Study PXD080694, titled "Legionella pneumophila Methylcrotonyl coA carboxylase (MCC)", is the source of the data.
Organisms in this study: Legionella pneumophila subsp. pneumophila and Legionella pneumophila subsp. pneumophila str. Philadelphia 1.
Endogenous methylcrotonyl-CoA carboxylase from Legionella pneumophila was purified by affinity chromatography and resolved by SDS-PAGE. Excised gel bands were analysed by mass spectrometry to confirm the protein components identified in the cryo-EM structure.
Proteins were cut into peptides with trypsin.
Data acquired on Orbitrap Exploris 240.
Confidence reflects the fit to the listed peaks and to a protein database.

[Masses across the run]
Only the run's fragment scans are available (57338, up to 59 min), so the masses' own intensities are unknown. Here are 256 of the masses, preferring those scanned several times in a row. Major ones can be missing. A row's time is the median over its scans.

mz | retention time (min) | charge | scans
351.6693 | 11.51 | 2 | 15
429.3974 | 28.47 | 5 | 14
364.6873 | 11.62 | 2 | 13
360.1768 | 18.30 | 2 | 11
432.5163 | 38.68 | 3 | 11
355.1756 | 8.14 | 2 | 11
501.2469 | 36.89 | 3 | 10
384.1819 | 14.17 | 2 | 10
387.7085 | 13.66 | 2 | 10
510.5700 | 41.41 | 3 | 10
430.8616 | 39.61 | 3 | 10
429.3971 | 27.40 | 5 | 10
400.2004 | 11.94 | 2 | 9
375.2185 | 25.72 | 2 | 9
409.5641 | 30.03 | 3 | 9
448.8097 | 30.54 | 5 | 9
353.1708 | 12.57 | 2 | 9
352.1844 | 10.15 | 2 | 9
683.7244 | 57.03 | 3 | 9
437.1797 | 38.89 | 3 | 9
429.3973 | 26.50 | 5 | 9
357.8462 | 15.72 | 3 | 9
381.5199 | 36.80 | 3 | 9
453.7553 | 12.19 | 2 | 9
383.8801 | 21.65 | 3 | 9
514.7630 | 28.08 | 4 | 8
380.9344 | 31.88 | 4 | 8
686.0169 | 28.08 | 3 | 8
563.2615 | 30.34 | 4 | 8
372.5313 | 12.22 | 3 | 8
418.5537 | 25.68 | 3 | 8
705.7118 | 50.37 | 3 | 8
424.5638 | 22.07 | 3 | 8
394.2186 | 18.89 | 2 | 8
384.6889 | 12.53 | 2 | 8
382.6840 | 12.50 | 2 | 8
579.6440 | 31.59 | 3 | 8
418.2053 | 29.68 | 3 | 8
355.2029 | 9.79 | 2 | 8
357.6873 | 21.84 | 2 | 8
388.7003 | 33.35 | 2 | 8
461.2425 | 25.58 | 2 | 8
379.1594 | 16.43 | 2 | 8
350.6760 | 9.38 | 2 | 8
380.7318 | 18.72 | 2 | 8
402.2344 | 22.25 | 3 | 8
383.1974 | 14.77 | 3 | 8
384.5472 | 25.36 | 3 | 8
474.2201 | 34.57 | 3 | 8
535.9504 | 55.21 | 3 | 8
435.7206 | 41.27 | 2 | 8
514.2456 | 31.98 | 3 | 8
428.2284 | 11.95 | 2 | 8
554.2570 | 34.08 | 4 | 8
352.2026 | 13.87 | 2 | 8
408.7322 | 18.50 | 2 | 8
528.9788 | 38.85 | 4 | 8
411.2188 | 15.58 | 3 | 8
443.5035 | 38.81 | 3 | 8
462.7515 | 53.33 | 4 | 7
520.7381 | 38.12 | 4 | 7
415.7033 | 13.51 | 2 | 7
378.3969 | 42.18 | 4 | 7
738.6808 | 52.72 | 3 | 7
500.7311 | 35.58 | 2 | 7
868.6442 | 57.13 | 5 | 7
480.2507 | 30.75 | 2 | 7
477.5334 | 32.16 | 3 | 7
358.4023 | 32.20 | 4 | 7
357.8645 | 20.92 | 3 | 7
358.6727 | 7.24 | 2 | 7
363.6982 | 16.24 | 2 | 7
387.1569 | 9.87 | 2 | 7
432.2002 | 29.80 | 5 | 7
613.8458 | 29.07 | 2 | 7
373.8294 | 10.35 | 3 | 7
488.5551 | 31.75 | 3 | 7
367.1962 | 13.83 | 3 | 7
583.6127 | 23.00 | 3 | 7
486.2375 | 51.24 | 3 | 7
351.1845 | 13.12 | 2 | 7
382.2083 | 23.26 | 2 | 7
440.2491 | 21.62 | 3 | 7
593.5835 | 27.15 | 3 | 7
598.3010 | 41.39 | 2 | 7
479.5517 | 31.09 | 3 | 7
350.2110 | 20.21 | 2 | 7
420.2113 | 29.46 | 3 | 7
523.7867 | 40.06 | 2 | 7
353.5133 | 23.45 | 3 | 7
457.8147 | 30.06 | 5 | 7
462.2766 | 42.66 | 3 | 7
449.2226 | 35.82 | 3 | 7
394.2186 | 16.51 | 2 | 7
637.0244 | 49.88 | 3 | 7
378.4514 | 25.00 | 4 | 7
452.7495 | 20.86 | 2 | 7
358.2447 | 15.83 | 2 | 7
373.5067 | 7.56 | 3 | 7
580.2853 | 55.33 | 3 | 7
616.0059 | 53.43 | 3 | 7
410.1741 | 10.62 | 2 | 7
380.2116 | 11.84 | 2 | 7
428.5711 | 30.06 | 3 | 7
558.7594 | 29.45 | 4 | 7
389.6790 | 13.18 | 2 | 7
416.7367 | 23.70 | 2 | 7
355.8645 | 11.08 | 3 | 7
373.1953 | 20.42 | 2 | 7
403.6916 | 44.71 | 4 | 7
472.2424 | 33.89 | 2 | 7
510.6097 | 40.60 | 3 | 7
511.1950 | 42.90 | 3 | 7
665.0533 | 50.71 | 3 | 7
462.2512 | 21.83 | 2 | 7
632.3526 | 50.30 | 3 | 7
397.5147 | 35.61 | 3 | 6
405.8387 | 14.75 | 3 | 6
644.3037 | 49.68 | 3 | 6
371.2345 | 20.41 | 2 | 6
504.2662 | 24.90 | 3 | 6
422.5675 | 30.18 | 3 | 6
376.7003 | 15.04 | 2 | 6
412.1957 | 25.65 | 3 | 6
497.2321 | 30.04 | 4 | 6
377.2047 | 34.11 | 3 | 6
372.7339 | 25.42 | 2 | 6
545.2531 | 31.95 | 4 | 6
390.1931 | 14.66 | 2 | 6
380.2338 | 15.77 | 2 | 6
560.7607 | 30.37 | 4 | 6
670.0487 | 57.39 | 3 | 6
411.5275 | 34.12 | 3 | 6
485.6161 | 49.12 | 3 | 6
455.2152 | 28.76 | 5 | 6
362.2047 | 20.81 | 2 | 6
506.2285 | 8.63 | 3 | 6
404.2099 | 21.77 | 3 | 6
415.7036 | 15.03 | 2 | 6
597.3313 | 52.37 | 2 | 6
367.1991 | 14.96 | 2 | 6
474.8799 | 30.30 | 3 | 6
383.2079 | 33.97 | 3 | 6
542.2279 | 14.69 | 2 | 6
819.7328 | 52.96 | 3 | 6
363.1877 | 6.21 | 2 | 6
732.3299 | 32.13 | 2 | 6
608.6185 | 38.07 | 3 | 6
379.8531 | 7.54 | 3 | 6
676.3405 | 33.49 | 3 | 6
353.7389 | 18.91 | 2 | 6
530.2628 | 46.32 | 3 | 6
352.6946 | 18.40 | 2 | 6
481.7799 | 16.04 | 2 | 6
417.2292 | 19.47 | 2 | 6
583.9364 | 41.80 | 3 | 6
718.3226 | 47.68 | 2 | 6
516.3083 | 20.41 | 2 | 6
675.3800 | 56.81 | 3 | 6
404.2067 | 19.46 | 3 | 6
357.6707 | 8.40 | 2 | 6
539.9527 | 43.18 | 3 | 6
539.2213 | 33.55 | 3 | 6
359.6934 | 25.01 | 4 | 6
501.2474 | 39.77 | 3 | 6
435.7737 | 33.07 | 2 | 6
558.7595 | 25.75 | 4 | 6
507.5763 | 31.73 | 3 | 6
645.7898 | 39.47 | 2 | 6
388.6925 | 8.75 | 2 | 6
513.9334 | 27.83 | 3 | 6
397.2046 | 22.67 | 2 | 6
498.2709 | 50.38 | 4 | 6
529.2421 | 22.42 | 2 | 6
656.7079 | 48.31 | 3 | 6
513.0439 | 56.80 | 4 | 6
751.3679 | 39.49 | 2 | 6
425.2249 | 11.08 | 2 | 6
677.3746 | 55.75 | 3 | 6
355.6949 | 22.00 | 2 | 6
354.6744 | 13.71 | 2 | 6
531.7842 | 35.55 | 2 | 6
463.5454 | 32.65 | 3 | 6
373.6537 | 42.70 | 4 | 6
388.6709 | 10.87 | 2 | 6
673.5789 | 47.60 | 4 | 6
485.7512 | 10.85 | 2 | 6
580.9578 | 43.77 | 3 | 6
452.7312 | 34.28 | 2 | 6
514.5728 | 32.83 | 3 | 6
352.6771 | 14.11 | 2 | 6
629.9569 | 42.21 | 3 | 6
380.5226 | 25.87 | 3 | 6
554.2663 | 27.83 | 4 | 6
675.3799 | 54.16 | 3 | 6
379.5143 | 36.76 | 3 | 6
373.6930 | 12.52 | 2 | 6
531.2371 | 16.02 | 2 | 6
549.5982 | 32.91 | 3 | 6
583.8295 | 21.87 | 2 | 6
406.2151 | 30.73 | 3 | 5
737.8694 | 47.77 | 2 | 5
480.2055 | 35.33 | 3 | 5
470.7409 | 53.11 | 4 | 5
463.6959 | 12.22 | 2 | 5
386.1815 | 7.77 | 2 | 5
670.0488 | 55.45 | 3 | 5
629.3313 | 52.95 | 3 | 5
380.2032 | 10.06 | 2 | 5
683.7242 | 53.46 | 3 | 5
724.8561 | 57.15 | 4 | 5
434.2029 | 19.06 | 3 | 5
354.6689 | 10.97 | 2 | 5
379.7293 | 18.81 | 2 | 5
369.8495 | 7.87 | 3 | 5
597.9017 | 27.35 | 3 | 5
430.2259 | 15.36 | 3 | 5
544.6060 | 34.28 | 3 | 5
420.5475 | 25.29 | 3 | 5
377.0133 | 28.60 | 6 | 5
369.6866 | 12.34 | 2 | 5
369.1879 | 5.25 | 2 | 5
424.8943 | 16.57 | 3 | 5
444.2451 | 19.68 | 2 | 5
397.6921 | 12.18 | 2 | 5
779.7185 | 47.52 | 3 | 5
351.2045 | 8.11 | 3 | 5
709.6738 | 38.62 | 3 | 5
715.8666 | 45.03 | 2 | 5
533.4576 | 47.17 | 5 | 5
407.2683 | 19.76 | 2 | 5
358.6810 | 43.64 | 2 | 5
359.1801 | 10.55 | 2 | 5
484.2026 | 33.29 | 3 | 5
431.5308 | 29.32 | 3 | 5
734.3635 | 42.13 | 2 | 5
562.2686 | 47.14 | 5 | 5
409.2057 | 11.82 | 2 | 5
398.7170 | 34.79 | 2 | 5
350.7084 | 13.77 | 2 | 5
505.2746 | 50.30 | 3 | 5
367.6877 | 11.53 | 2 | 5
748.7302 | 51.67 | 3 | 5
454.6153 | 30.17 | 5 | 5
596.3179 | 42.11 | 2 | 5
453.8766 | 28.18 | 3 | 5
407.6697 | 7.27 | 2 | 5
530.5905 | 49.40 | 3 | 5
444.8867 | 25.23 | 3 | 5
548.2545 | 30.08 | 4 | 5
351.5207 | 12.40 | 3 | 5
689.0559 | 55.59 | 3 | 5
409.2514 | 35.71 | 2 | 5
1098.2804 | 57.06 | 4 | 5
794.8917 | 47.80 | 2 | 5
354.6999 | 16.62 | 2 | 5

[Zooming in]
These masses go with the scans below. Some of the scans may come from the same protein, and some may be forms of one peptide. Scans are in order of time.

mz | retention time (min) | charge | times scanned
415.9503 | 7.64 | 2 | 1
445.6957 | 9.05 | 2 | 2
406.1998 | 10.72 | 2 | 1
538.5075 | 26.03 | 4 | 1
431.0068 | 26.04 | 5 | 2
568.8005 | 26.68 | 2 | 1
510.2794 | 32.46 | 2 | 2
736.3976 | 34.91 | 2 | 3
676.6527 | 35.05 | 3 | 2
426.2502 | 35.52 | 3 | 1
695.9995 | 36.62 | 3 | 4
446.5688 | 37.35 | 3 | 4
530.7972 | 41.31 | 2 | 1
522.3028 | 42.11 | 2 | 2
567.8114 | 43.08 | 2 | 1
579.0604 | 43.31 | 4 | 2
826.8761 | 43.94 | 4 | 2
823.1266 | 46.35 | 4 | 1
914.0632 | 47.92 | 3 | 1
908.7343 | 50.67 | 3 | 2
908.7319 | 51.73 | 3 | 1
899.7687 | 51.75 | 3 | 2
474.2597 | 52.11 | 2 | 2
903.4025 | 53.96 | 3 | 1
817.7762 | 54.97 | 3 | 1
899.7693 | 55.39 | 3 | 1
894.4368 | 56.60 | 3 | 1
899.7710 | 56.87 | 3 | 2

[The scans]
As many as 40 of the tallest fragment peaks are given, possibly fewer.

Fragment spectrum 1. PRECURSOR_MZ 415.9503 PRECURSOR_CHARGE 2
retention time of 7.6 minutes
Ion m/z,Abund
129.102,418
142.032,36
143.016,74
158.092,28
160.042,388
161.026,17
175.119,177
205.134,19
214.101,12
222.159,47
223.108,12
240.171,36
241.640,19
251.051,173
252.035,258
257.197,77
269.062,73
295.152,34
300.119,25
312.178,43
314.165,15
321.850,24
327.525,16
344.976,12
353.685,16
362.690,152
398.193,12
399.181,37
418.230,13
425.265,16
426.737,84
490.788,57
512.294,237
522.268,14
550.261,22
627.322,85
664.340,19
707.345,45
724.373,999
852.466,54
First choice: unassigned

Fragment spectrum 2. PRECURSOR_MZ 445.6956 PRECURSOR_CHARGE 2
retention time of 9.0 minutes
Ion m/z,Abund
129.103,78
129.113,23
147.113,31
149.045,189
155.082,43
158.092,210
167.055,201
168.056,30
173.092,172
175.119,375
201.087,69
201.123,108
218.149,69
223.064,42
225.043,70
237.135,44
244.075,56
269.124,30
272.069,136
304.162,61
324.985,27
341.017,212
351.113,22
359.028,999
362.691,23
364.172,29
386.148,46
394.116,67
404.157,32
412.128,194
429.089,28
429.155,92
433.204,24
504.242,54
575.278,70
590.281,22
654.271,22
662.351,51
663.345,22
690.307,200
First choice: AEDAAEER, probability 99%
From: ATP-dependent protease ATPase subunit HslU (hslU, A0A2S6F4F3)
Ions assigned: 175.12 [y1], 158.09 [y1-NH3], 690.31 [y6], 173.09 [a2], 575.28 [y5], 201.09 [b2], 304.16 [y2], 504.24 [y4], 433.20 [y3], 129.11 [imm. R]

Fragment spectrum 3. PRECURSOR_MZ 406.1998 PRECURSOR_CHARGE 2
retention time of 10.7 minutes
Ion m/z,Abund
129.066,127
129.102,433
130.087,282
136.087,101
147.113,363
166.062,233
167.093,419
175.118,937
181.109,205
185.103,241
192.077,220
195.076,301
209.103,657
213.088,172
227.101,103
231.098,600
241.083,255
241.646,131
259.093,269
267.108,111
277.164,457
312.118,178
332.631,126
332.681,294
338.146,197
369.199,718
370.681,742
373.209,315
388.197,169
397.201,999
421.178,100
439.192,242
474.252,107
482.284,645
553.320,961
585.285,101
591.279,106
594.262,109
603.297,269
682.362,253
First choice: AHETPEK, probability 99%
From: Succinate--CoA ligase [ADP-forming] subunit beta (sucC, Q5X7K6)
Ions assigned: 397.20 [parent-H2O++], 370.68 [y6++], 209.10 [b2], 129.10 [y1-H2O], 147.11 [y1], 373.21 [y3], 130.09 [y1-NH3], 603.30 [y5], 439.19 [b4], 181.11 [a2], 338.15 [b3], 474.25 [y4], 585.29 [y5-H2O], 421.18 [b4-H2O]

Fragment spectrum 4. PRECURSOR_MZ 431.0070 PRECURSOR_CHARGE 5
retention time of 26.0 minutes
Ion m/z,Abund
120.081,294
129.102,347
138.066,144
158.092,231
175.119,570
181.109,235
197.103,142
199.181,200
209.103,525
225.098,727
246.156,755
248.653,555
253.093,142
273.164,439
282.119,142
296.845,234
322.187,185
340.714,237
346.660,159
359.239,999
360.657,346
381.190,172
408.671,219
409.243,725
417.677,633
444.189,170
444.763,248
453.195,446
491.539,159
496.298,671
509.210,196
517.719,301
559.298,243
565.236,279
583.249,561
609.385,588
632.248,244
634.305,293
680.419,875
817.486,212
First choice: HSGVSDHNAENDAHALHLAR, probability 75% / something else, probability 25%
Ions assigned: 359.24 [y3], 680.42 [y6], 246.16 [y2], 225.10 [b2], 409.24 [y7++], 496.30 [y4], 417.68 [b8++], 609.39 [y5], 175.12 [y1], 583.25 [b6], 248.65 [y4++], 209.10 [internal AH], 453.20 [b9++], 273.16 [y7+++], 360.66 [b7++], 517.72 [b10++], 565.24 [b6-H2O], 444.76 [y8++], 632.25 [b12++], 559.30 [y10++], 340.71 [y6++], 181.11 [internal AH-CO], 296.85 [y8+++], 158.09 [y1-NH3], 408.67 [b8-H2O++], 817.49 [y7], 509.21 [b10-NH3++], 322.19 [internal HAL], 381.19 [b4], 444.19 [b9-H2O++], 197.10 [a2], 282.12 [b3], 253.09 [internal DH]

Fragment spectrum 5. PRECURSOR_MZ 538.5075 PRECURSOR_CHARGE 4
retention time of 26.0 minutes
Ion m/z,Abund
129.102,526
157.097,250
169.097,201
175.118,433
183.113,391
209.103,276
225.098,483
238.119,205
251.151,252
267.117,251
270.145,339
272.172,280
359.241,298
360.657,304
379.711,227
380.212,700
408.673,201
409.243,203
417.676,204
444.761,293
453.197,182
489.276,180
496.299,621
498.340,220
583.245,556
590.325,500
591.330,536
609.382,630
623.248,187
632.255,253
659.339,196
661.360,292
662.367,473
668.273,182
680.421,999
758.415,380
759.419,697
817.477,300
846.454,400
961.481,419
First choice: HSGVSDHNAENDAHALHLAR, probability 75% / something else, probability 25%
Ions assigned: 680.42 [y6], 609.38 [y5], 496.30 [y4], 583.25 [b6], 129.10 [internal GV-CO], 225.10 [b2], 175.12 [y1], 360.66 [b7++], 817.48 [y7], 359.24 [y3], 444.76 [y8++], 209.10 [internal AH], 632.26 [b12++], 251.15 [internal LH], 157.10 [internal GV], 417.68 [b8++], 409.24 [y7++], 408.67 [b8-H2O++], 659.34 [y12++], 623.25 [b12-H2O++], 453.20 [b9++]

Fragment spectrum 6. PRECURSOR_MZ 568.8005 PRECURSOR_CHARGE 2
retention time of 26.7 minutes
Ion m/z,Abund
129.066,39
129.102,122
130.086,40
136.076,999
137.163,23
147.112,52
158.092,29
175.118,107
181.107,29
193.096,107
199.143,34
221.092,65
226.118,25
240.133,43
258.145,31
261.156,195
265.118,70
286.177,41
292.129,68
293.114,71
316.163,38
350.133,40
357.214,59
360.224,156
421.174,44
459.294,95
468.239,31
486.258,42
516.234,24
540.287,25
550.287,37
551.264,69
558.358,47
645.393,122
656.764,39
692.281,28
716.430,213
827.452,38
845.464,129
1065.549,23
First choice: AGYEASVVVNK, probability 99%
From: Chaperonin GroEL (groEL, Q5ZXP3)
Ions assigned: 136.08 [imm. Y], 716.43 [y7], 261.16 [y2], 360.22 [y3], 845.46 [y8], 129.10 [y1-H2O], 645.39 [y6], 193.10 [internal GY-CO], 459.29 [y4], 293.11 [internal YE], 265.12 [internal YE-CO], 292.13 [b3], 221.09 [internal GY], 357.21 [internal ASVV], 147.11 [y1], 558.36 [y5], 421.17 [b4], 240.13 [internal ASV-H2O], 286.18 [internal SVV], 130.09 [y1-NH3], 350.13 [internal GYE], 129.07 [b2], 199.14 [internal VV], 258.15 [internal ASV], 1065.55 [y10]

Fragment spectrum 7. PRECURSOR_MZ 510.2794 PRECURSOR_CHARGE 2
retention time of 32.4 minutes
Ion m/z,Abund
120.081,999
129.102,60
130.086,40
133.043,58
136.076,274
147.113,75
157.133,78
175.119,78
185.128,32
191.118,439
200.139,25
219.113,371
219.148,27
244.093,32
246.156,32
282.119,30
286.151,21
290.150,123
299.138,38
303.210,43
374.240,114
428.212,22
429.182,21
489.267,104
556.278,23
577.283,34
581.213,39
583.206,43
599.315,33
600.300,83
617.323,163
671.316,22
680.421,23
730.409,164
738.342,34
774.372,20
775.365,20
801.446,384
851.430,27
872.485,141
First choice: AFAIAAEQAK, probability 30% / AFAAIAEQAK, probability 10% / something else, probability 60%
Ions assigned, assuming the first: 120.08 [imm. F], 191.12 [a2], 801.45 [y8], 219.11 [b2], 730.41 [y7], 617.32 [y6], 290.15 [b3], 600.30 [y6-NH3], 157.13 [internal AI-CO], 147.11 [y1], 129.10 [y1-H2O], 130.09 [y1-NH3], 599.32 [y6-H2O], 185.13 [internal AI], 200.14 [y2-H2O]

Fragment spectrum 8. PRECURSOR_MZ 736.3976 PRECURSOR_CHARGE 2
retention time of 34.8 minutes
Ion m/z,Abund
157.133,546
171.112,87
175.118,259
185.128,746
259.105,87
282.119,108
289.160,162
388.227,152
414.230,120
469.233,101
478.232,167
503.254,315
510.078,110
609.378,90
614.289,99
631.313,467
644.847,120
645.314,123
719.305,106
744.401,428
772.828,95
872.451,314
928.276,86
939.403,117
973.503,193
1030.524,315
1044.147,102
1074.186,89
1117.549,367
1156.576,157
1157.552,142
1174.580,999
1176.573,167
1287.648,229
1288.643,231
First choice: IALGSGTQIQDVNR, probability 99%
From: Signal recognition particle protein (ffh, Q5ZYH2)
Ions assigned: 1174.58 [y11], 185.13 [b2], 157.13 [a2], 631.31 [y5], 744.40 [y6], 1117.55 [y10], 503.25 [y4], 1030.52 [y9], 872.45 [y7], 175.12 [y1], 1288.64 [y12 M+1], 1287.65 [y12], 973.50 [y8], 289.16 [y2], 1156.58 [y11-H2O], 388.23 [y3], 1157.55 [y11-NH3], 614.29 [y5-NH3], 171.11 [internal LG]

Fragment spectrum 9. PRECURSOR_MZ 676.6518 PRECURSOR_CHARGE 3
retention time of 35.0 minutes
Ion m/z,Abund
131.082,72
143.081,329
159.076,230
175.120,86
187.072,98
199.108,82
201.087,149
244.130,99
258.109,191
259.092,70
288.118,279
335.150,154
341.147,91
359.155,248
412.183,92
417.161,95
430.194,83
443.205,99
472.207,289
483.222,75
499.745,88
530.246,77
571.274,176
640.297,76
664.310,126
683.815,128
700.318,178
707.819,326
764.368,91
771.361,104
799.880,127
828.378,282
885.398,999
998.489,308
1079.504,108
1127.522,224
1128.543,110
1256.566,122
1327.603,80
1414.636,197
First choice: AATGEAISAEELGGAEVHC[Carbamidomethyl]R, probability 75% / something else, probability 25%
Ions assigned: 885.40 [y8], 143.08 [b2], 707.82 [y13++], 998.49 [y9], 472.21 [y3], 828.38 [y7], 288.12 [internal TGE], 359.16 [internal ATGE], 159.08 [internal TG], 1127.52 [y10], 1414.64 [y13], 258.11 [internal GEA], 700.32 [y5], 571.27 [y4], 335.15 [y2], 201.09 [internal EA], 799.88 [y15++], 664.31 [y12++], 1256.57 [y11], 771.36 [y6], 443.21 [y8++], 244.13 [b3], 187.07 [internal GE], 417.16 [internal SAEE], 412.18 [b5-H2O], 764.37 [y14++], 499.75 [y9++], 175.12 [y1], 430.19 [b5], 1327.60 [y12], 483.22 [b6-H2O], 131.08 [internal TG-CO], 259.09 [internal EE]

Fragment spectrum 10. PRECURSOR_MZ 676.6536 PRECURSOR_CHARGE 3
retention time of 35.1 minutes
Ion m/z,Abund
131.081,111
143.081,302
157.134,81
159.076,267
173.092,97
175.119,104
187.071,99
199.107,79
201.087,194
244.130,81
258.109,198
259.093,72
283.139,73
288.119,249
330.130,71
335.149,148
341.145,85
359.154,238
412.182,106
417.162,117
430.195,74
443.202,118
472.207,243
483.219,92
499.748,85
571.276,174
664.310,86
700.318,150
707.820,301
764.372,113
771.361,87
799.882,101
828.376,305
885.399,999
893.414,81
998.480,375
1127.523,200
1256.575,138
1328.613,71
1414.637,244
First choice: AATGEAISAEELGGAEVHC[Carbamidomethyl]R, probability 75% / something else, probability 25%
Ions assigned: 885.40 [y8], 998.48 [y9], 828.38 [y7], 143.08 [b2], 707.82 [y13++], 159.08 [internal TG], 288.12 [internal TGE], 1414.64 [y13], 472.21 [y3], 359.15 [internal ATGE], 1127.52 [y10], 258.11 [internal GEA], 201.09 [internal EA], 571.28 [y4], 700.32 [y5], 335.15 [y2], 1256.58 [y11], 443.20 [y8++], 417.16 [internal SAEE], 131.08 [internal TG-CO], 412.18 [b5-H2O], 175.12 [y1], 799.88 [y15++], 187.07 [internal GE], 173.09 [internal AT], 483.22 [b6-H2O], 771.36 [y6], 664.31 [y12++], 499.75 [y9++], 244.13 [b3], 430.20 [b5], 283.14 [b4-H2O], 259.09 [internal EE], 330.13 [internal AEE]

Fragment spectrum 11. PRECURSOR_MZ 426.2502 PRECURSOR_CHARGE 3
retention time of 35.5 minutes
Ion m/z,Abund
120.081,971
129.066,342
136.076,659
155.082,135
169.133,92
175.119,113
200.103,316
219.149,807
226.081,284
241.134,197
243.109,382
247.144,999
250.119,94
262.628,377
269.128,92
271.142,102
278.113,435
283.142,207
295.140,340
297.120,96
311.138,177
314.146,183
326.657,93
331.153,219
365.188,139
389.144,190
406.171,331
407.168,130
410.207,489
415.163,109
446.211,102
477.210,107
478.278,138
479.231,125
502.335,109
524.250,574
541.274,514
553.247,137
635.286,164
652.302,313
First choice: APVQEHLLLTR, probability 60% / something else, probability 40%
From: Septum site-determining protein MinD (minD, Q5ZUR8), if the peptide is right
Ions assigned: 175.12 [y1], 502.34 [y4]

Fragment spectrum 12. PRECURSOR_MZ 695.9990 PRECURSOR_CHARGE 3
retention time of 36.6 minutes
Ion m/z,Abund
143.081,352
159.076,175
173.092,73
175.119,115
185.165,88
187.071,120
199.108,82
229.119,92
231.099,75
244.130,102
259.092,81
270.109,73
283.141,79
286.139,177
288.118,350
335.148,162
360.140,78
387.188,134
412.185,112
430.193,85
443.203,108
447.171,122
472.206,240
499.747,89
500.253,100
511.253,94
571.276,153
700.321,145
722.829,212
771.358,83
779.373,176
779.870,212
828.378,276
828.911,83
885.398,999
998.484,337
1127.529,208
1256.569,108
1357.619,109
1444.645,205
First choice: AATGEVISTEELGGAEVHC[Carbamidomethyl]R, probability 75% / something else, probability 25%
Ions assigned: 885.40 [y8], 143.08 [b2], 288.12 [internal TGE], 998.48 [y9], 828.38 [y7], 472.21 [y3], 722.83 [y13++], 779.87 [y14++ M+1], 1127.53 [y10], 1444.65 [y13], 286.14 [y4++], 779.37 [y14++], 159.08 [internal TG], 335.15 [y2], 571.28 [y4], 700.32 [y5], 387.19 [internal TGEV], 447.17 [internal STEE], 187.07 [internal GE], 175.12 [y1], 412.19 [b5-H2O], 1357.62 [y12], 443.20 [y8++], 1256.57 [y11], 244.13 [b3], 500.25 [y9++ M+1], 511.25 [b6-H2O], 229.12 [internal EV], 499.75 [y9++], 430.19 [b5], 828.91 [y15++], 771.36 [y6], 259.09 [internal EE], 283.14 [b4-H2O], 360.14 [internal TEE], 231.10 [internal TE], 173.09 [internal AT], 270.11 [internal TGE-H2O]

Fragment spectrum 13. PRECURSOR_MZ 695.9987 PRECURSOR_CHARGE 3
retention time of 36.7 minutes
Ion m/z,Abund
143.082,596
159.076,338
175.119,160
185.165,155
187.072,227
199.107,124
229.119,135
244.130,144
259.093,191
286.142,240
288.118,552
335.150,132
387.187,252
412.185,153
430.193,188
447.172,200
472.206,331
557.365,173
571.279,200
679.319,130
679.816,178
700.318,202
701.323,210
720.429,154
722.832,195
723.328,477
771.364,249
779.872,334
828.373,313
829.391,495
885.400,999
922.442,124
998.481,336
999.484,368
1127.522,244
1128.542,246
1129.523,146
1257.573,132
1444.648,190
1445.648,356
First choice: AATGEVISTEELGGAEVHC[Carbamidomethyl]R, probability 75% / something else, probability 25%
Ions assigned: 885.40 [y8], 143.08 [b2], 288.12 [internal TGE], 999.48 [y19-NH3++], 159.08 [internal TG], 998.48 [y9], 472.21 [y3], 828.37 [y7], 387.19 [internal TGEV], 771.36 [y6], 1127.52 [y10], 286.14 [y4++], 187.07 [internal GE], 700.32 [y5], 571.28 [y4], 447.17 [internal STEE], 722.83 [y13++], 259.09 [internal EE], 1444.65 [y13], 430.19 [b5], 679.82 [y12++ M+1], 175.12 [y1], 412.19 [b5-H2O], 244.13 [b3], 229.12 [internal EV], 335.15 [y2], 679.32 [y12++]

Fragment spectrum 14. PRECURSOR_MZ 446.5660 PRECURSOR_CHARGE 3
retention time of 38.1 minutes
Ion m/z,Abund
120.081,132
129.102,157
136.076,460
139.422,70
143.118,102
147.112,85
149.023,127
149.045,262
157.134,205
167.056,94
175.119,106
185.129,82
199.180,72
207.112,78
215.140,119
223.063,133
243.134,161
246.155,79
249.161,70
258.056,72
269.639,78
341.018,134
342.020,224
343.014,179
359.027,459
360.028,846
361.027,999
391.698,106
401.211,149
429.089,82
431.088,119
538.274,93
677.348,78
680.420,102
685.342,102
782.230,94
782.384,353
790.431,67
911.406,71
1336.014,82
First choice: IEALEPFHPER, probability 99%
From: Signal recognition particle protein (ffh, Q5ZYH2)
Ions assigned: 782.38 [y6], 243.13 [b2], 401.21 [y3], 120.08 [imm. F], 215.14 [a2], 175.12 [y1], 391.70 [y6++], 685.34 [y5], 538.27 [y4], 269.64 [y4++]

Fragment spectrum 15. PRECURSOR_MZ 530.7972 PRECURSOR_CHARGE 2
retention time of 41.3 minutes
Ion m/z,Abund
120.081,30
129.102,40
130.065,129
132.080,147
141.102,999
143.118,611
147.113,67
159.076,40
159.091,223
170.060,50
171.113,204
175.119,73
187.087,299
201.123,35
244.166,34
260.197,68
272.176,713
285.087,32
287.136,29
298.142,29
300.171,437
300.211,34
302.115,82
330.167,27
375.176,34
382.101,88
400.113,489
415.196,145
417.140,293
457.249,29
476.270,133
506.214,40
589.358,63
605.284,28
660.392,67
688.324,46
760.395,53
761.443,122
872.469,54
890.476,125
First choice: GIETAISELK, probability 99%
From: Chaperone protein DnaK (dnaK, Q5ZTY3)
Ions assigned: 143.12 [a2], 171.11 [b2], 476.27 [y4], 890.48 [y8], 761.44 [y7], 260.20 [y2], 660.39 [y6], 147.11 [y1], 589.36 [y5], 872.47 [y8-H2O], 129.10 [y1-H2O], 330.17 [internal ISE]

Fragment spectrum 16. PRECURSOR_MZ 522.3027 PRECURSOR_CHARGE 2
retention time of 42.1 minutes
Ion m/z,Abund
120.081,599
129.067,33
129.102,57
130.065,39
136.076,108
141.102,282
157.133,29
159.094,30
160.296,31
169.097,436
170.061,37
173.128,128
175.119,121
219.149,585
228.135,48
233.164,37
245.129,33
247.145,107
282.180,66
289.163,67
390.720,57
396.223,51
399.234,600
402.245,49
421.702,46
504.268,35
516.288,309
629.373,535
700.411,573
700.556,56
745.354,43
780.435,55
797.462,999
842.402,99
First choice: VFPAININR, probability 99%
From: Transcription termination factor Rho (rho, Q5ZRE8)
Ions assigned: 797.46 [y7], 399.23 [y7++], 120.08 [imm. F], 219.15 [a2], 700.41 [y6], 629.37 [y5], 169.10 [internal PA], 516.29 [y4], 141.10 [internal PA-CO], 175.12 [y1], 247.15 [b2], 289.16 [y2], 282.18 [internal PAI], 390.72 [y7-NH3++], 780.44 [y7-NH3], 396.22 [internal PAIN], 402.25 [y3], 228.14 [internal IN], 245.13 [internal FP]

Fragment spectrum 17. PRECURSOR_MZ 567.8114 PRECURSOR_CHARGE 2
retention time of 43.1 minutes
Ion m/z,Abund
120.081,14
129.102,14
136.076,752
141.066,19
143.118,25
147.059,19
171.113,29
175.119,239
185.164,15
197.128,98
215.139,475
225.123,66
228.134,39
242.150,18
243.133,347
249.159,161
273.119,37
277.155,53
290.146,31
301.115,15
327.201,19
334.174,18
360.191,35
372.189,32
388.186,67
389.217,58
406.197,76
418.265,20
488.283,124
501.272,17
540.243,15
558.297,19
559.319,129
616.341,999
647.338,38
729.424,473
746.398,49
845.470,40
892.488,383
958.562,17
First choice: ELYLGAVVDR, probability 99%
From: Succinate--CoA ligase [ADP-forming] subunit beta (sucC, Q5X7K6)
Ions assigned: 616.34 [y6], 136.08 [imm. Y], 215.14 [a2], 729.42 [y7], 892.49 [y8], 243.13 [b2], 175.12 [y1], 249.16 [internal LY-CO], 559.32 [y5], 488.28 [y4], 406.20 [b3], 388.19 [b3-H2O], 225.12 [b2-H2O], 389.22 [y3], 277.16 [internal LY], 845.47 [b8], 228.13 [internal GAV], 647.34 [b6], 273.12 [y2-NH3], 372.19 [y3-NH3], 290.15 [y2], 171.11 [internal LG], 143.12 [internal LG-CO], 327.20 [internal GAVV], 558.30 [b5-H2O], 242.15 [internal LGA], 334.17 [internal YLG], 501.27 [b4-H2O]

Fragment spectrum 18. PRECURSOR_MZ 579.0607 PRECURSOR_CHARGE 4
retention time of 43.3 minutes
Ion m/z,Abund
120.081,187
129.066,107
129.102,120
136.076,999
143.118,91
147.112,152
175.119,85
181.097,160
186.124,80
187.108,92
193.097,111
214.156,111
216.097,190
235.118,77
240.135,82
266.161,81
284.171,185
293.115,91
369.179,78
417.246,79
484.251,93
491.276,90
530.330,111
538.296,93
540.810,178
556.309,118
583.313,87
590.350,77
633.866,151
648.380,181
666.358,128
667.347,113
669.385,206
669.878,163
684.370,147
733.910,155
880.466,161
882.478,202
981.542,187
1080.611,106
First choice: QIVTNAGYEASVVVNK[Carbamidomethyl]VAEHK, probability 75% / something else, probability 25%
From: Chaperonin GroEL (groEL, Q5ZXP3), if the peptide is right
Ions assigned: 136.08 [imm. Y], 669.39 [y12++], 882.48 [y7], 216.10 [internal TN], 981.54 [y8], 284.17 [y2], 540.81 [y9++], 733.91 [y13++], 147.11 [y1], 633.87 [y11++], 684.37 [b7], 666.36 [b7-H2O], 129.10 [y1-H2O], 556.31 [b5], 667.35 [b7-NH3], 214.16 [a2], 129.07 [internal AG], 1080.61 [y9], 538.30 [b5-H2O], 484.25 [y4], 187.11 [internal SV], 293.12 [internal YE], 491.28 [y8++], 583.31 [y5], 266.16 [y2-H2O], 590.35 [y10++]

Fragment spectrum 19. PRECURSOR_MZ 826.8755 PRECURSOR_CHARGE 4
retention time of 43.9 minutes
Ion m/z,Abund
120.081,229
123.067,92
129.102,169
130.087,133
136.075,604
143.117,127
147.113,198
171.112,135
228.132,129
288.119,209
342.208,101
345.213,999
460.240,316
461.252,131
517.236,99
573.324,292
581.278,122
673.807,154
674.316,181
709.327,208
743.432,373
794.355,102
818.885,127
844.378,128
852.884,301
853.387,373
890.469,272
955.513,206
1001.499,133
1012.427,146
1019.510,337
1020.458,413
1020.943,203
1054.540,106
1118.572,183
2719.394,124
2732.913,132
First choice: VAEHKDNYGFNAATGEYGDM[Oxidation]VEM[Oxidation]GILDPTK, probability 90%
From: Chaperonin GroEL (groEL, Q5ZXP3)
Ions assigned: 345.21 [y3], 136.08 [imm. Y], 743.43 [y7], 853.39 [b16++ M+1], 1019.51 [y9], 460.24 [y4], 852.88 [b16++], 573.32 [y5], 890.47 [y8], 120.08 [imm. F], 288.12 [internal TGE], 709.33 [b13++], 955.51 [y9-CH4SO], 147.11 [y1], 1118.57 [y10], 129.10 [y1-H2O], 673.81 [b12++], 171.11 [b2], 130.09 [y1-NH3], 1001.50 [y9-H2O], 844.38 [b16-NH3++], 143.12 [a2], 581.28 [b10++]

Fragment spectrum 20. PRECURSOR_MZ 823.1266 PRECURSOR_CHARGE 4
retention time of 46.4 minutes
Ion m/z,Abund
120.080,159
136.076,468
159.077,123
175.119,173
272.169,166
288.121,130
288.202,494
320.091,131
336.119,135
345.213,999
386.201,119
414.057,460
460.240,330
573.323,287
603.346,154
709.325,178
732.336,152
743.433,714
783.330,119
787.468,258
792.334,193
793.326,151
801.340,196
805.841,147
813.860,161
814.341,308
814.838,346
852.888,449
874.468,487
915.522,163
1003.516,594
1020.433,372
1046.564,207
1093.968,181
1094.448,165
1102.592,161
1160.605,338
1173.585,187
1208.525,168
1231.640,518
First choice: VAEHKDNYGFNAATGEYGDM[Oxidation]VEMGILDPTK as its M+1 isotope, probability 90%
From: Chaperonin GroEL (groEL, Q5ZXP3)
Ions assigned: 345.21 [y3], 743.43 [y7], 1003.52 [y9], 874.47 [y8], 136.08 [imm. Y], 852.89 [b16++], 1020.43 [b19++], 460.24 [y4], 573.32 [y5], 1093.97 [b20++], 709.33 [b13++], 1102.59 [y10], 120.08 [imm. F], 336.12 [internal YGD], 320.09 [internal GDM[Oxidation]], 288.12 [internal TGE], 159.08 [internal TG]

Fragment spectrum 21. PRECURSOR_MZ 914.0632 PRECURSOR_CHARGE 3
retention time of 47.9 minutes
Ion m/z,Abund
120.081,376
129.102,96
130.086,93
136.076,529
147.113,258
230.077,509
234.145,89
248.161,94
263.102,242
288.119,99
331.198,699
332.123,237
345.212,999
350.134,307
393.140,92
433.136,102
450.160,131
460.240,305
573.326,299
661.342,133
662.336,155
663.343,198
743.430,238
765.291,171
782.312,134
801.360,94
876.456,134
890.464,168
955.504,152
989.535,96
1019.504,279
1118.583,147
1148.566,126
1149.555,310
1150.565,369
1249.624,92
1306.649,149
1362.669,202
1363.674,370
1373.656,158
Against scan 19, this peptide measures about 564.31 Da lighter. Shared peaks include that scan's y1, y3, y4, y5, y7, y8, y9 and y10.
First choice: DNYGFNAATGEYGDM[Oxidation]VEM[Oxidation]GILDPTK, probability 99%
From: Chaperonin GroEL (groEL, Q5ZXP3)
Ions assigned: 345.21 [y3], 136.08 [imm. Y], 230.08 [b2], 120.08 [imm. F], 350.13 [internal GEY], 460.24 [y4], 573.33 [y5], 1019.50 [y9], 147.11 [y1], 743.43 [y7], 332.12 [internal GEY-H2O], 765.29 [b7-NH3], 890.46 [y8], 1373.66 [y13-CH4SO], 955.50 [y9-CH4SO], 1118.58 [y10], 782.31 [b7], 450.16 [b4], 433.14 [b4-NH3], 288.12 [internal TGE], 129.10 [y1-H2O], 248.16 [y2], 130.09 [y1-NH3], 393.14 [b3]

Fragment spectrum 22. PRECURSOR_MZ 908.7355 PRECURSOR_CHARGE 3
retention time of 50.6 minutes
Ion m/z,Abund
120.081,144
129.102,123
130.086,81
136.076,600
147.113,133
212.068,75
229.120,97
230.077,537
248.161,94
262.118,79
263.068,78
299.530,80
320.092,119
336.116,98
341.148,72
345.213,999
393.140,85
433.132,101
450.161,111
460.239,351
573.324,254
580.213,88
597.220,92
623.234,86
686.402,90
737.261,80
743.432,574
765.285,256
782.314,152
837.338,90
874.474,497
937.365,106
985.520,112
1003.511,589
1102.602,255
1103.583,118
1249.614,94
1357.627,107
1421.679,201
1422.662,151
Against scan 21, this peptide measures about 15.98 Da lighter. Recurring here: that scan's b4, b7, y1, y2, y3, y4, y5 and y7. Shifted by that mass: scan 21's y8 to 874.47, y9 to 1003.51.
First choice: DNYGFNAATGEYGDM[Oxidation]VEMGILDPTK, probability 99%
From: Chaperonin GroEL (groEL, Q5ZXP3)
Ions assigned: 345.21 [y3], 136.08 [imm. Y], 1003.51 [y9], 743.43 [y7], 230.08 [b2], 874.47 [y8], 460.24 [y4], 765.29 [b7-NH3], 573.32 [y5], 1421.68 [y13], 782.31 [b7], 120.08 [imm. F], 147.11 [y1], 129.10 [y1-H2O], 320.09 [internal GDM[Oxidation]], 450.16 [b4], 937.37 [b9-NH3], 433.13 [b4-NH3], 336.12 [internal YGD], 229.12 [internal VE], 248.16 [y2], 1249.61 [y11], 686.40 [y6], 393.14 [b3], 130.09 [y1-NH3], 262.12 [internal FN], 263.07 [internal DM[Oxidation]], 212.07 [b2-H2O]

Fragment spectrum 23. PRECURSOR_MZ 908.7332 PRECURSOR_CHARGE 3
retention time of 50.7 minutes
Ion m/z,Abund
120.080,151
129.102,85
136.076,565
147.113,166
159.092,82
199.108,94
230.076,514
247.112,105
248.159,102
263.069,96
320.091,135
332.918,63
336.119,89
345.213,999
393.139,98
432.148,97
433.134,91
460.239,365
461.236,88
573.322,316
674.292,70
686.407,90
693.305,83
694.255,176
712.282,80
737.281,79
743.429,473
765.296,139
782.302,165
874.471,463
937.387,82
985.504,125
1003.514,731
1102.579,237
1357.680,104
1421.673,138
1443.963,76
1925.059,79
Same precursor as scan 22 and at about the same time. The peaks in common include that scan's y3, y4, y5, y6, y7, y8, y9 and y13.
First choice: DNYGFNAATGEYGDM[Oxidation]VEMGILDPTK, probability 99%
From: Chaperonin GroEL (groEL, Q5ZXP3)
Ions assigned: 345.21 [y3], 1003.51 [y9], 136.08 [imm. Y], 230.08 [b2], 743.43 [y7], 874.47 [y8], 460.24 [y4], 573.32 [y5], 1102.58 [y10], 694.26 [b6-NH3], 147.11 [y1], 782.30 [b7], 120.08 [imm. F], 1421.67 [y13], 320.09 [internal GDM[Oxidation]], 985.50 [y9-H2O], 247.11 [internal M[Oxidation]V], 248.16 [y2], 393.14 [b3], 432.15 [b4-H2O], 263.07 [internal DM[Oxidation]], 199.11 [internal PT], 433.13 [b4-NH3], 686.41 [y6], 336.12 [internal YGD], 129.10 [y1-H2O]

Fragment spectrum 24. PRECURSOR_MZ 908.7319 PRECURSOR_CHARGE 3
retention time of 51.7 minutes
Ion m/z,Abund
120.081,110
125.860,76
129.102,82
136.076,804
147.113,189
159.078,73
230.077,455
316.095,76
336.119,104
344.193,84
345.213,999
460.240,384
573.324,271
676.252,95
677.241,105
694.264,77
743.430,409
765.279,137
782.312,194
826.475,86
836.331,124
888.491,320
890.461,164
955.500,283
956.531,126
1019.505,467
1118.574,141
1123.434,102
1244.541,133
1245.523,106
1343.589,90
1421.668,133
The same precursor as scan 23. A modification may sit on another residue here, which would move the fragments between the two sites. Recurring here: scan 23's b2, b7, y1, y3, y4, y5, y7 and y13.
First choice: DNYGFNAATGEYGDMVEM[Oxidation]GILDPTK, probability 90%
From: Chaperonin GroEL (groEL, Q5ZXP3)
Ions assigned: 345.21 [y3], 136.08 [imm. Y], 1019.51 [y9], 230.08 [b2], 743.43 [y7], 460.24 [y4], 573.32 [y5], 782.31 [b7], 147.11 [y1], 890.46 [y8], 1118.57 [y10], 765.28 [b7-NH3], 1421.67 [y13], 836.33 [b8-NH3], 120.08 [imm. F], 336.12 [internal YGD], 1123.43 [b11-NH3], 129.10 [y1-H2O], 159.08 [internal TG]

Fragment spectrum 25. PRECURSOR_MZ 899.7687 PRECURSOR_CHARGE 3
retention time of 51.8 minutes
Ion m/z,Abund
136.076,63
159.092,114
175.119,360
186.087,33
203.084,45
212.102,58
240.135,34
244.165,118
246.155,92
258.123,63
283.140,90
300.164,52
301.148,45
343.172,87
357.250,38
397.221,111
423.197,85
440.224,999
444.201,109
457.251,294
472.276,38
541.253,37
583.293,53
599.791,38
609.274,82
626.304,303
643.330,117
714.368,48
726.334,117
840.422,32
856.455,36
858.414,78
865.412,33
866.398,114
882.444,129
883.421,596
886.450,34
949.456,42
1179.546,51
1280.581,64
First choice: MALQNAASVASLM[Oxidation]LTTEC[Carbamidomethyl]M[Oxidation]VADLPK, probability 90%
From: Chaperonin GroEL (groEL, Q5ZXP3)
Ions assigned: 244.17 [y2], 1280.58 [y11], 1179.55 [y10], 203.08 [b2], 949.46 [y8], 472.28 [y4], 357.25 [y3], 541.25 [b5-NH3], 886.45 [b9]

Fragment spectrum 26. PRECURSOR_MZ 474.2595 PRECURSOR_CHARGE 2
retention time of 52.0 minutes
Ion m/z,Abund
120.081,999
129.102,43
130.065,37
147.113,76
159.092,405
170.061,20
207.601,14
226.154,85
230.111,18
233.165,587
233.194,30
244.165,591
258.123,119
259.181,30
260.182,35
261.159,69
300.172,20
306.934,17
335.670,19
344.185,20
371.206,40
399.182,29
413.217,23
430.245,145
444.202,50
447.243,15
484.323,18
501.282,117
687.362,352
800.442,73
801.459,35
First choice: no confident match

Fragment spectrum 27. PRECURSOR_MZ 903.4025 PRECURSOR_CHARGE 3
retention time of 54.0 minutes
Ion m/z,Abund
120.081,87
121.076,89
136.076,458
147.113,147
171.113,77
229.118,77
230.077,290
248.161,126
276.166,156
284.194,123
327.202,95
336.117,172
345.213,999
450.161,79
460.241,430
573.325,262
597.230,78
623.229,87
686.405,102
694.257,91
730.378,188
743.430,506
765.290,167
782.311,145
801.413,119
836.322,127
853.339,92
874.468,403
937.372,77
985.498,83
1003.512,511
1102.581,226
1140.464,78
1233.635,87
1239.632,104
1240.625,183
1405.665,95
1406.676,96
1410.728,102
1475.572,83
Compared with scan 24, this peptide measures about 15.99 Da lighter. Shared peaks include scan 24's b2, b7, y1, y3, y4, y5 and y7. Moved by the same mass: scan 24's y8 to 874.47, y9 to 1003.51, y10 to 1102.58, y13 to 1405.67.
First choice: DNYGFNAATGEYGDMVEMGILDPTK, probability 99%
From: Chaperonin GroEL (groEL, Q5ZXP3)
Ions assigned: 345.21 [y3], 1003.51 [y9], 743.43 [y7], 136.08 [imm. Y], 460.24 [y4], 874.47 [y8], 230.08 [b2], 573.33 [y5], 1102.58 [y10], 336.12 [internal YGD], 765.29 [b7-NH3], 147.11 [y1], 782.31 [b7], 836.32 [b8-NH3], 248.16 [y2], 284.19 [internal GIL], 686.41 [y6], 1406.68 [y13 M+1], 1405.67 [y13], 327.20 [y3-H2O], 853.34 [b8], 120.08 [imm. F], 985.50 [y9-H2O], 1475.57 [b14], 450.16 [b4], 597.23 [b5], 1140.46 [b11], 937.37 [b9-NH3], 171.11 [internal GI], 229.12 [internal VE]

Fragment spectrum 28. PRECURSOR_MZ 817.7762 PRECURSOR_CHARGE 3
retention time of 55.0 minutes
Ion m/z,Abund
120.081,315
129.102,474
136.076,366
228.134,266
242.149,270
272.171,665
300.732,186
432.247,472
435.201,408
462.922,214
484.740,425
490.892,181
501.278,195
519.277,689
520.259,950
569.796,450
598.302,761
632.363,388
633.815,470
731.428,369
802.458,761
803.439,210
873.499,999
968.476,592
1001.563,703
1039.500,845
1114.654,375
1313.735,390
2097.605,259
First choice: KDVNPDEAVAVGAAIQAAVLSGEVK, probability 99%
From: Chaperone protein DnaK (dnaK, Q5ZTY3)
Ions assigned: 873.50 [y9], 520.26 [b10++], 1039.50 [b10], 598.30 [b12++], 802.46 [y8], 1001.56 [y10], 519.28 [y5], 968.48 [b9], 129.10 [y1-H2O], 432.25 [y4], 633.82 [b13++], 569.80 [b11++], 484.74 [b9++], 435.20 [b8++], 1313.74 [y14], 632.36 [y6], 1114.65 [y11], 731.43 [y7], 242.15 [internal IQ], 228.13 [internal AVG], 501.28 [y10++]

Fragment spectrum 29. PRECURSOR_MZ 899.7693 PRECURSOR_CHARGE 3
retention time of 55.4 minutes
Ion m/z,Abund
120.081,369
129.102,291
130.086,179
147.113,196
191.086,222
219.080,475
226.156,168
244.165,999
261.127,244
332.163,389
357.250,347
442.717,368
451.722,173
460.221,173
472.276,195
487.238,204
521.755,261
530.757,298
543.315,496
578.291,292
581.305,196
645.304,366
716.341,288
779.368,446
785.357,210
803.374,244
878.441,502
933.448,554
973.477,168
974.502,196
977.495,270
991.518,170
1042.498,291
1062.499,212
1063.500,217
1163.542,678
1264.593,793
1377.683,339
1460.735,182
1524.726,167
The same precursor as scan 25, but 4 min later. A modification may sit on another residue here, which would move the fragments between the two sites. Recurring here: that scan's y2, y3 and y4.
First choice: M[Oxidation]ALQNAASVASLM[Oxidation]LTTEC[Carbamidomethyl]MVADLPK, probability 99%
From: Chaperonin GroEL (groEL, Q5ZXP3)
Ions assigned: 244.17 [y2], 1264.59 [y11], 1163.54 [y10], 933.45 [y8], 878.44 [parent-CH4SO+++], 543.32 [y5], 219.08 [b2], 332.16 [b3], 645.30 [b6], 357.25 [y3], 1377.68 [y12], 129.10 [y1-H2O], 1042.50 [b11-H2O], 716.34 [b7], 261.13 [internal LM[Oxidation]], 803.37 [b8], 191.09 [a2], 1063.50 [y9 M+1], 1062.50 [y9], 785.36 [b8-H2O], 147.11 [y1], 581.31 [b6-CH4SO], 472.28 [y4], 130.09 [y1-NH3], 460.22 [b4], 973.48 [b10], 226.16 [y2-H2O], 1524.73 [y13]

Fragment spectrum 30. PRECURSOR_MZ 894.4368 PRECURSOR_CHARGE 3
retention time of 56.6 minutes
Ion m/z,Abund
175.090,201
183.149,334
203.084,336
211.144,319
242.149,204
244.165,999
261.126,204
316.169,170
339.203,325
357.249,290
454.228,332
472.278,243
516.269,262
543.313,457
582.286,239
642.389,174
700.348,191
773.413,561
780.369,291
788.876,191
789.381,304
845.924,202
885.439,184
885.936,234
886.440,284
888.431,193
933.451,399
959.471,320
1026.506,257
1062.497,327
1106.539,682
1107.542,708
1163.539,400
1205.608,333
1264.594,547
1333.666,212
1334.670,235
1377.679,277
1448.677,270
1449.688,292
Compared with scan 25, the neutral mass is about 16.00 Da lighter. The peaks in common include that scan's b2, b9, y2, y3 and y4. Shifted by that mass: scan 25's y8 to 933.45, y10 to 1163.54, y11 to 1264.59.
First choice: MALQNAASVASLM[Oxidation]LTTEC[Carbamidomethyl]MVADLPK, probability 99%
From: Chaperonin GroEL (groEL, Q5ZXP3)
Ions assigned: 244.17 [y2], 773.41 [y7], 1264.59 [y11], 543.31 [y5], 1163.54 [y10], 933.45 [y8], 203.08 [b2], 183.15 [internal LP-CO], 1062.50 [y9], 211.14 [internal LP], 789.38 [y22+++], 357.25 [y3], 886.44 [b9], 1377.68 [y12], 1026.51 [b11-H2O], 472.28 [y4], 582.29 [y10++], 261.13 [internal LM[Oxidation]], 242.15 [internal LQ], 175.09 [a2], 888.43 [parent-H2O+++], 700.35 [b7], 642.39 [y6], 316.17 [b3]

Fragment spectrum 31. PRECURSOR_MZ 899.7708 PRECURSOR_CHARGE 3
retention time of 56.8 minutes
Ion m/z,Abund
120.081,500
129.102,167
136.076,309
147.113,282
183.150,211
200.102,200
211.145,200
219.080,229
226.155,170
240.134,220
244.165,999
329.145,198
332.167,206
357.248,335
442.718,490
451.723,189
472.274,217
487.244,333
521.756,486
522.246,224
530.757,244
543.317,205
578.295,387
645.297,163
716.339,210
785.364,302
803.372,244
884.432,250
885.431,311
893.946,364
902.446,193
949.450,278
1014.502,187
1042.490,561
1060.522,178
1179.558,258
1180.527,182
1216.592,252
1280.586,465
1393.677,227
The same precursor as scan 29. A modification may sit on another residue here, which would move the fragments between the two sites. Recurring here: that scan's b6, b7, b8, y1, y2, y3, y4 and y5.
First choice: M[Oxidation]ALQNAASVASLMLTTEC[Carbamidomethyl]M[Oxidation]VADLPK, probability 99%
From: Chaperonin GroEL (groEL, Q5ZXP3)
Ions assigned: 244.17 [y2], 1042.49 [b11-H2O], 1280.59 [y11], 357.25 [y3], 885.43 [b9-NH3], 785.36 [b8-H2O], 147.11 [y1], 949.45 [y8], 1179.56 [y10], 1216.59 [y11-CH4SO], 884.43 [b9-H2O], 803.37 [b8], 219.08 [b2], 1393.68 [y12], 472.27 [y4], 183.15 [internal LP-CO], 716.34 [b7], 332.17 [b3], 543.32 [y5], 211.15 [internal LP], 902.45 [b9], 1060.52 [b11], 226.16 [y2-H2O], 129.10 [y1-H2O], 645.30 [b6]

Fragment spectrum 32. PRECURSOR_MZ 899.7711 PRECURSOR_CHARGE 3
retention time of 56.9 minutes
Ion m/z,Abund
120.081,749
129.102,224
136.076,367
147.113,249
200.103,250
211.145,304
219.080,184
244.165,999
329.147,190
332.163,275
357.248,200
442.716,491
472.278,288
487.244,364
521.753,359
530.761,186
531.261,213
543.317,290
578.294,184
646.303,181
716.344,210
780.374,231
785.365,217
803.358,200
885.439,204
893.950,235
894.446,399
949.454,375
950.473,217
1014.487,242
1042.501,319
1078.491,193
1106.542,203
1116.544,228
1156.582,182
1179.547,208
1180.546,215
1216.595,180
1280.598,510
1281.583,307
The same precursor as scan 31 and at about the same time. Shared peaks include that scan's y1, y2, y3, y4, y5, y8, y10 and y11.
First choice: M[Oxidation]ALQNAASVASLMLTTEC[Carbamidomethyl]M[Oxidation]VADLPK, probability 99%
From: Chaperonin GroEL (groEL, Q5ZXP3)
Ions assigned: 244.17 [y2], 1280.60 [y11], 949.45 [y8], 1042.50 [b11-H2O], 211.15 [internal LP], 543.32 [y5], 472.28 [y4], 332.16 [b3], 147.11 [y1], 129.10 [y1-H2O], 785.37 [b8-H2O], 1180.55 [y10 M+1], 716.34 [b7], 1179.55 [y10], 803.36 [b8], 357.25 [y3], 1078.49 [y9], 219.08 [b2], 1156.58 [b12-NH3], 1216.60 [y11-CH4SO]

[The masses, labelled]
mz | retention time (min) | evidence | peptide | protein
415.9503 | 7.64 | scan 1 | unknown | -
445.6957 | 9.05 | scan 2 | AEDAAEER | hslU
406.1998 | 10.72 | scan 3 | AHETPEK | sucC
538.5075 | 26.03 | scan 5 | HSGVSDHNAENDAHALHLAR (uncertain) | -
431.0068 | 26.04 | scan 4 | HSGVSDHNAENDAHALHLAR (uncertain) | -
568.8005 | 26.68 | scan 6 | AGYEASVVVNK | groEL
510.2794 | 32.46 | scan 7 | AFAIAAEQAK (only a guess) | -
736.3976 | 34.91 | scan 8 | IALGSGTQIQDVNR | ffh
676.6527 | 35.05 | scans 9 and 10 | AATGEAISAEELGGAEVHC[Carbamidomethyl]R (uncertain) | -
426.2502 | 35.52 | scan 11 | APVQEHLLLTR (uncertain) | minD, if the peptide is right
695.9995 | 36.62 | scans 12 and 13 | AATGEVISTEELGGAEVHC[Carbamidomethyl]R (uncertain) | -
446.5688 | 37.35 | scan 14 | IEALEPFHPER | ffh
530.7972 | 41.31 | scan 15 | GIETAISELK | dnaK
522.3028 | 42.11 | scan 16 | VFPAININR | rho
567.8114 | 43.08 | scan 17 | ELYLGAVVDR | sucC
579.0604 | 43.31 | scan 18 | QIVTNAGYEASVVVNK[Carbamidomethyl]VAEHK (uncertain) | groEL, if the peptide is right
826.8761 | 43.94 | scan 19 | VAEHKDNYGFNAATGEYGDM[Oxidation]VEM[Oxidation]GILDPTK | groEL
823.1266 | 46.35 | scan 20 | VAEHKDNYGFNAATGEYGDM[Oxidation]VEMGILDPTK as its M+1 isotope | groEL
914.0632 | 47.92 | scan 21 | DNYGFNAATGEYGDM[Oxidation]VEM[Oxidation]GILDPTK | groEL
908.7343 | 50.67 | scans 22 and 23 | DNYGFNAATGEYGDM[Oxidation]VEMGILDPTK | groEL
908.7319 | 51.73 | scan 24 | DNYGFNAATGEYGDMVEM[Oxidation]GILDPTK | groEL
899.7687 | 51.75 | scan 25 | MALQNAASVASLM[Oxidation]LTTEC[Carbamidomethyl]M[Oxidation]VADLPK | groEL
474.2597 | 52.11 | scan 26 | unknown | -
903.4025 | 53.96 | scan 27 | DNYGFNAATGEYGDMVEMGILDPTK | groEL
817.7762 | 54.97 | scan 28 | KDVNPDEAVAVGAAIQAAVLSGEVK | dnaK
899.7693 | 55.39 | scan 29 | M[Oxidation]ALQNAASVASLM[Oxidation]LTTEC[Carbamidomethyl]MVADLPK | groEL
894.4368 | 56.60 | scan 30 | MALQNAASVASLM[Oxidation]LTTEC[Carbamidomethyl]MVADLPK | groEL
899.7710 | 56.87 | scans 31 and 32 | M[Oxidation]ALQNAASVASLMLTTEC[Carbamidomethyl]M[Oxidation]VADLPK | groEL

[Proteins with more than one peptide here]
- Scans 3 and 17: 2 peptides of Succinate--CoA ligase [ADP-forming] subunit beta (sucC, Q5X7K6). These scans cover residues 107-116 and 137-143 of its 387 residues.
- Scans 6, 19, 20, 21, 22, 23, 24, 25, 27, 29, 30, 31 and 32: 4 peptides of Chaperonin GroEL (groEL, Q5ZXP3). These scans cover residues 457-497 and 501-525 of its 548 residues. Scan 18 may belong here too.
- Scans 8 and 14: 2 peptides of Signal recognition particle protein (ffh, Q5ZYH2). These scans cover residues 279-289 and 402-415 of its 458 residues.
- Scans 15 and 28: 2 peptides of Chaperone protein DnaK (dnaK, Q5ZTY3). These scans cover residues 363-387 and 564-573 of its 644 residues.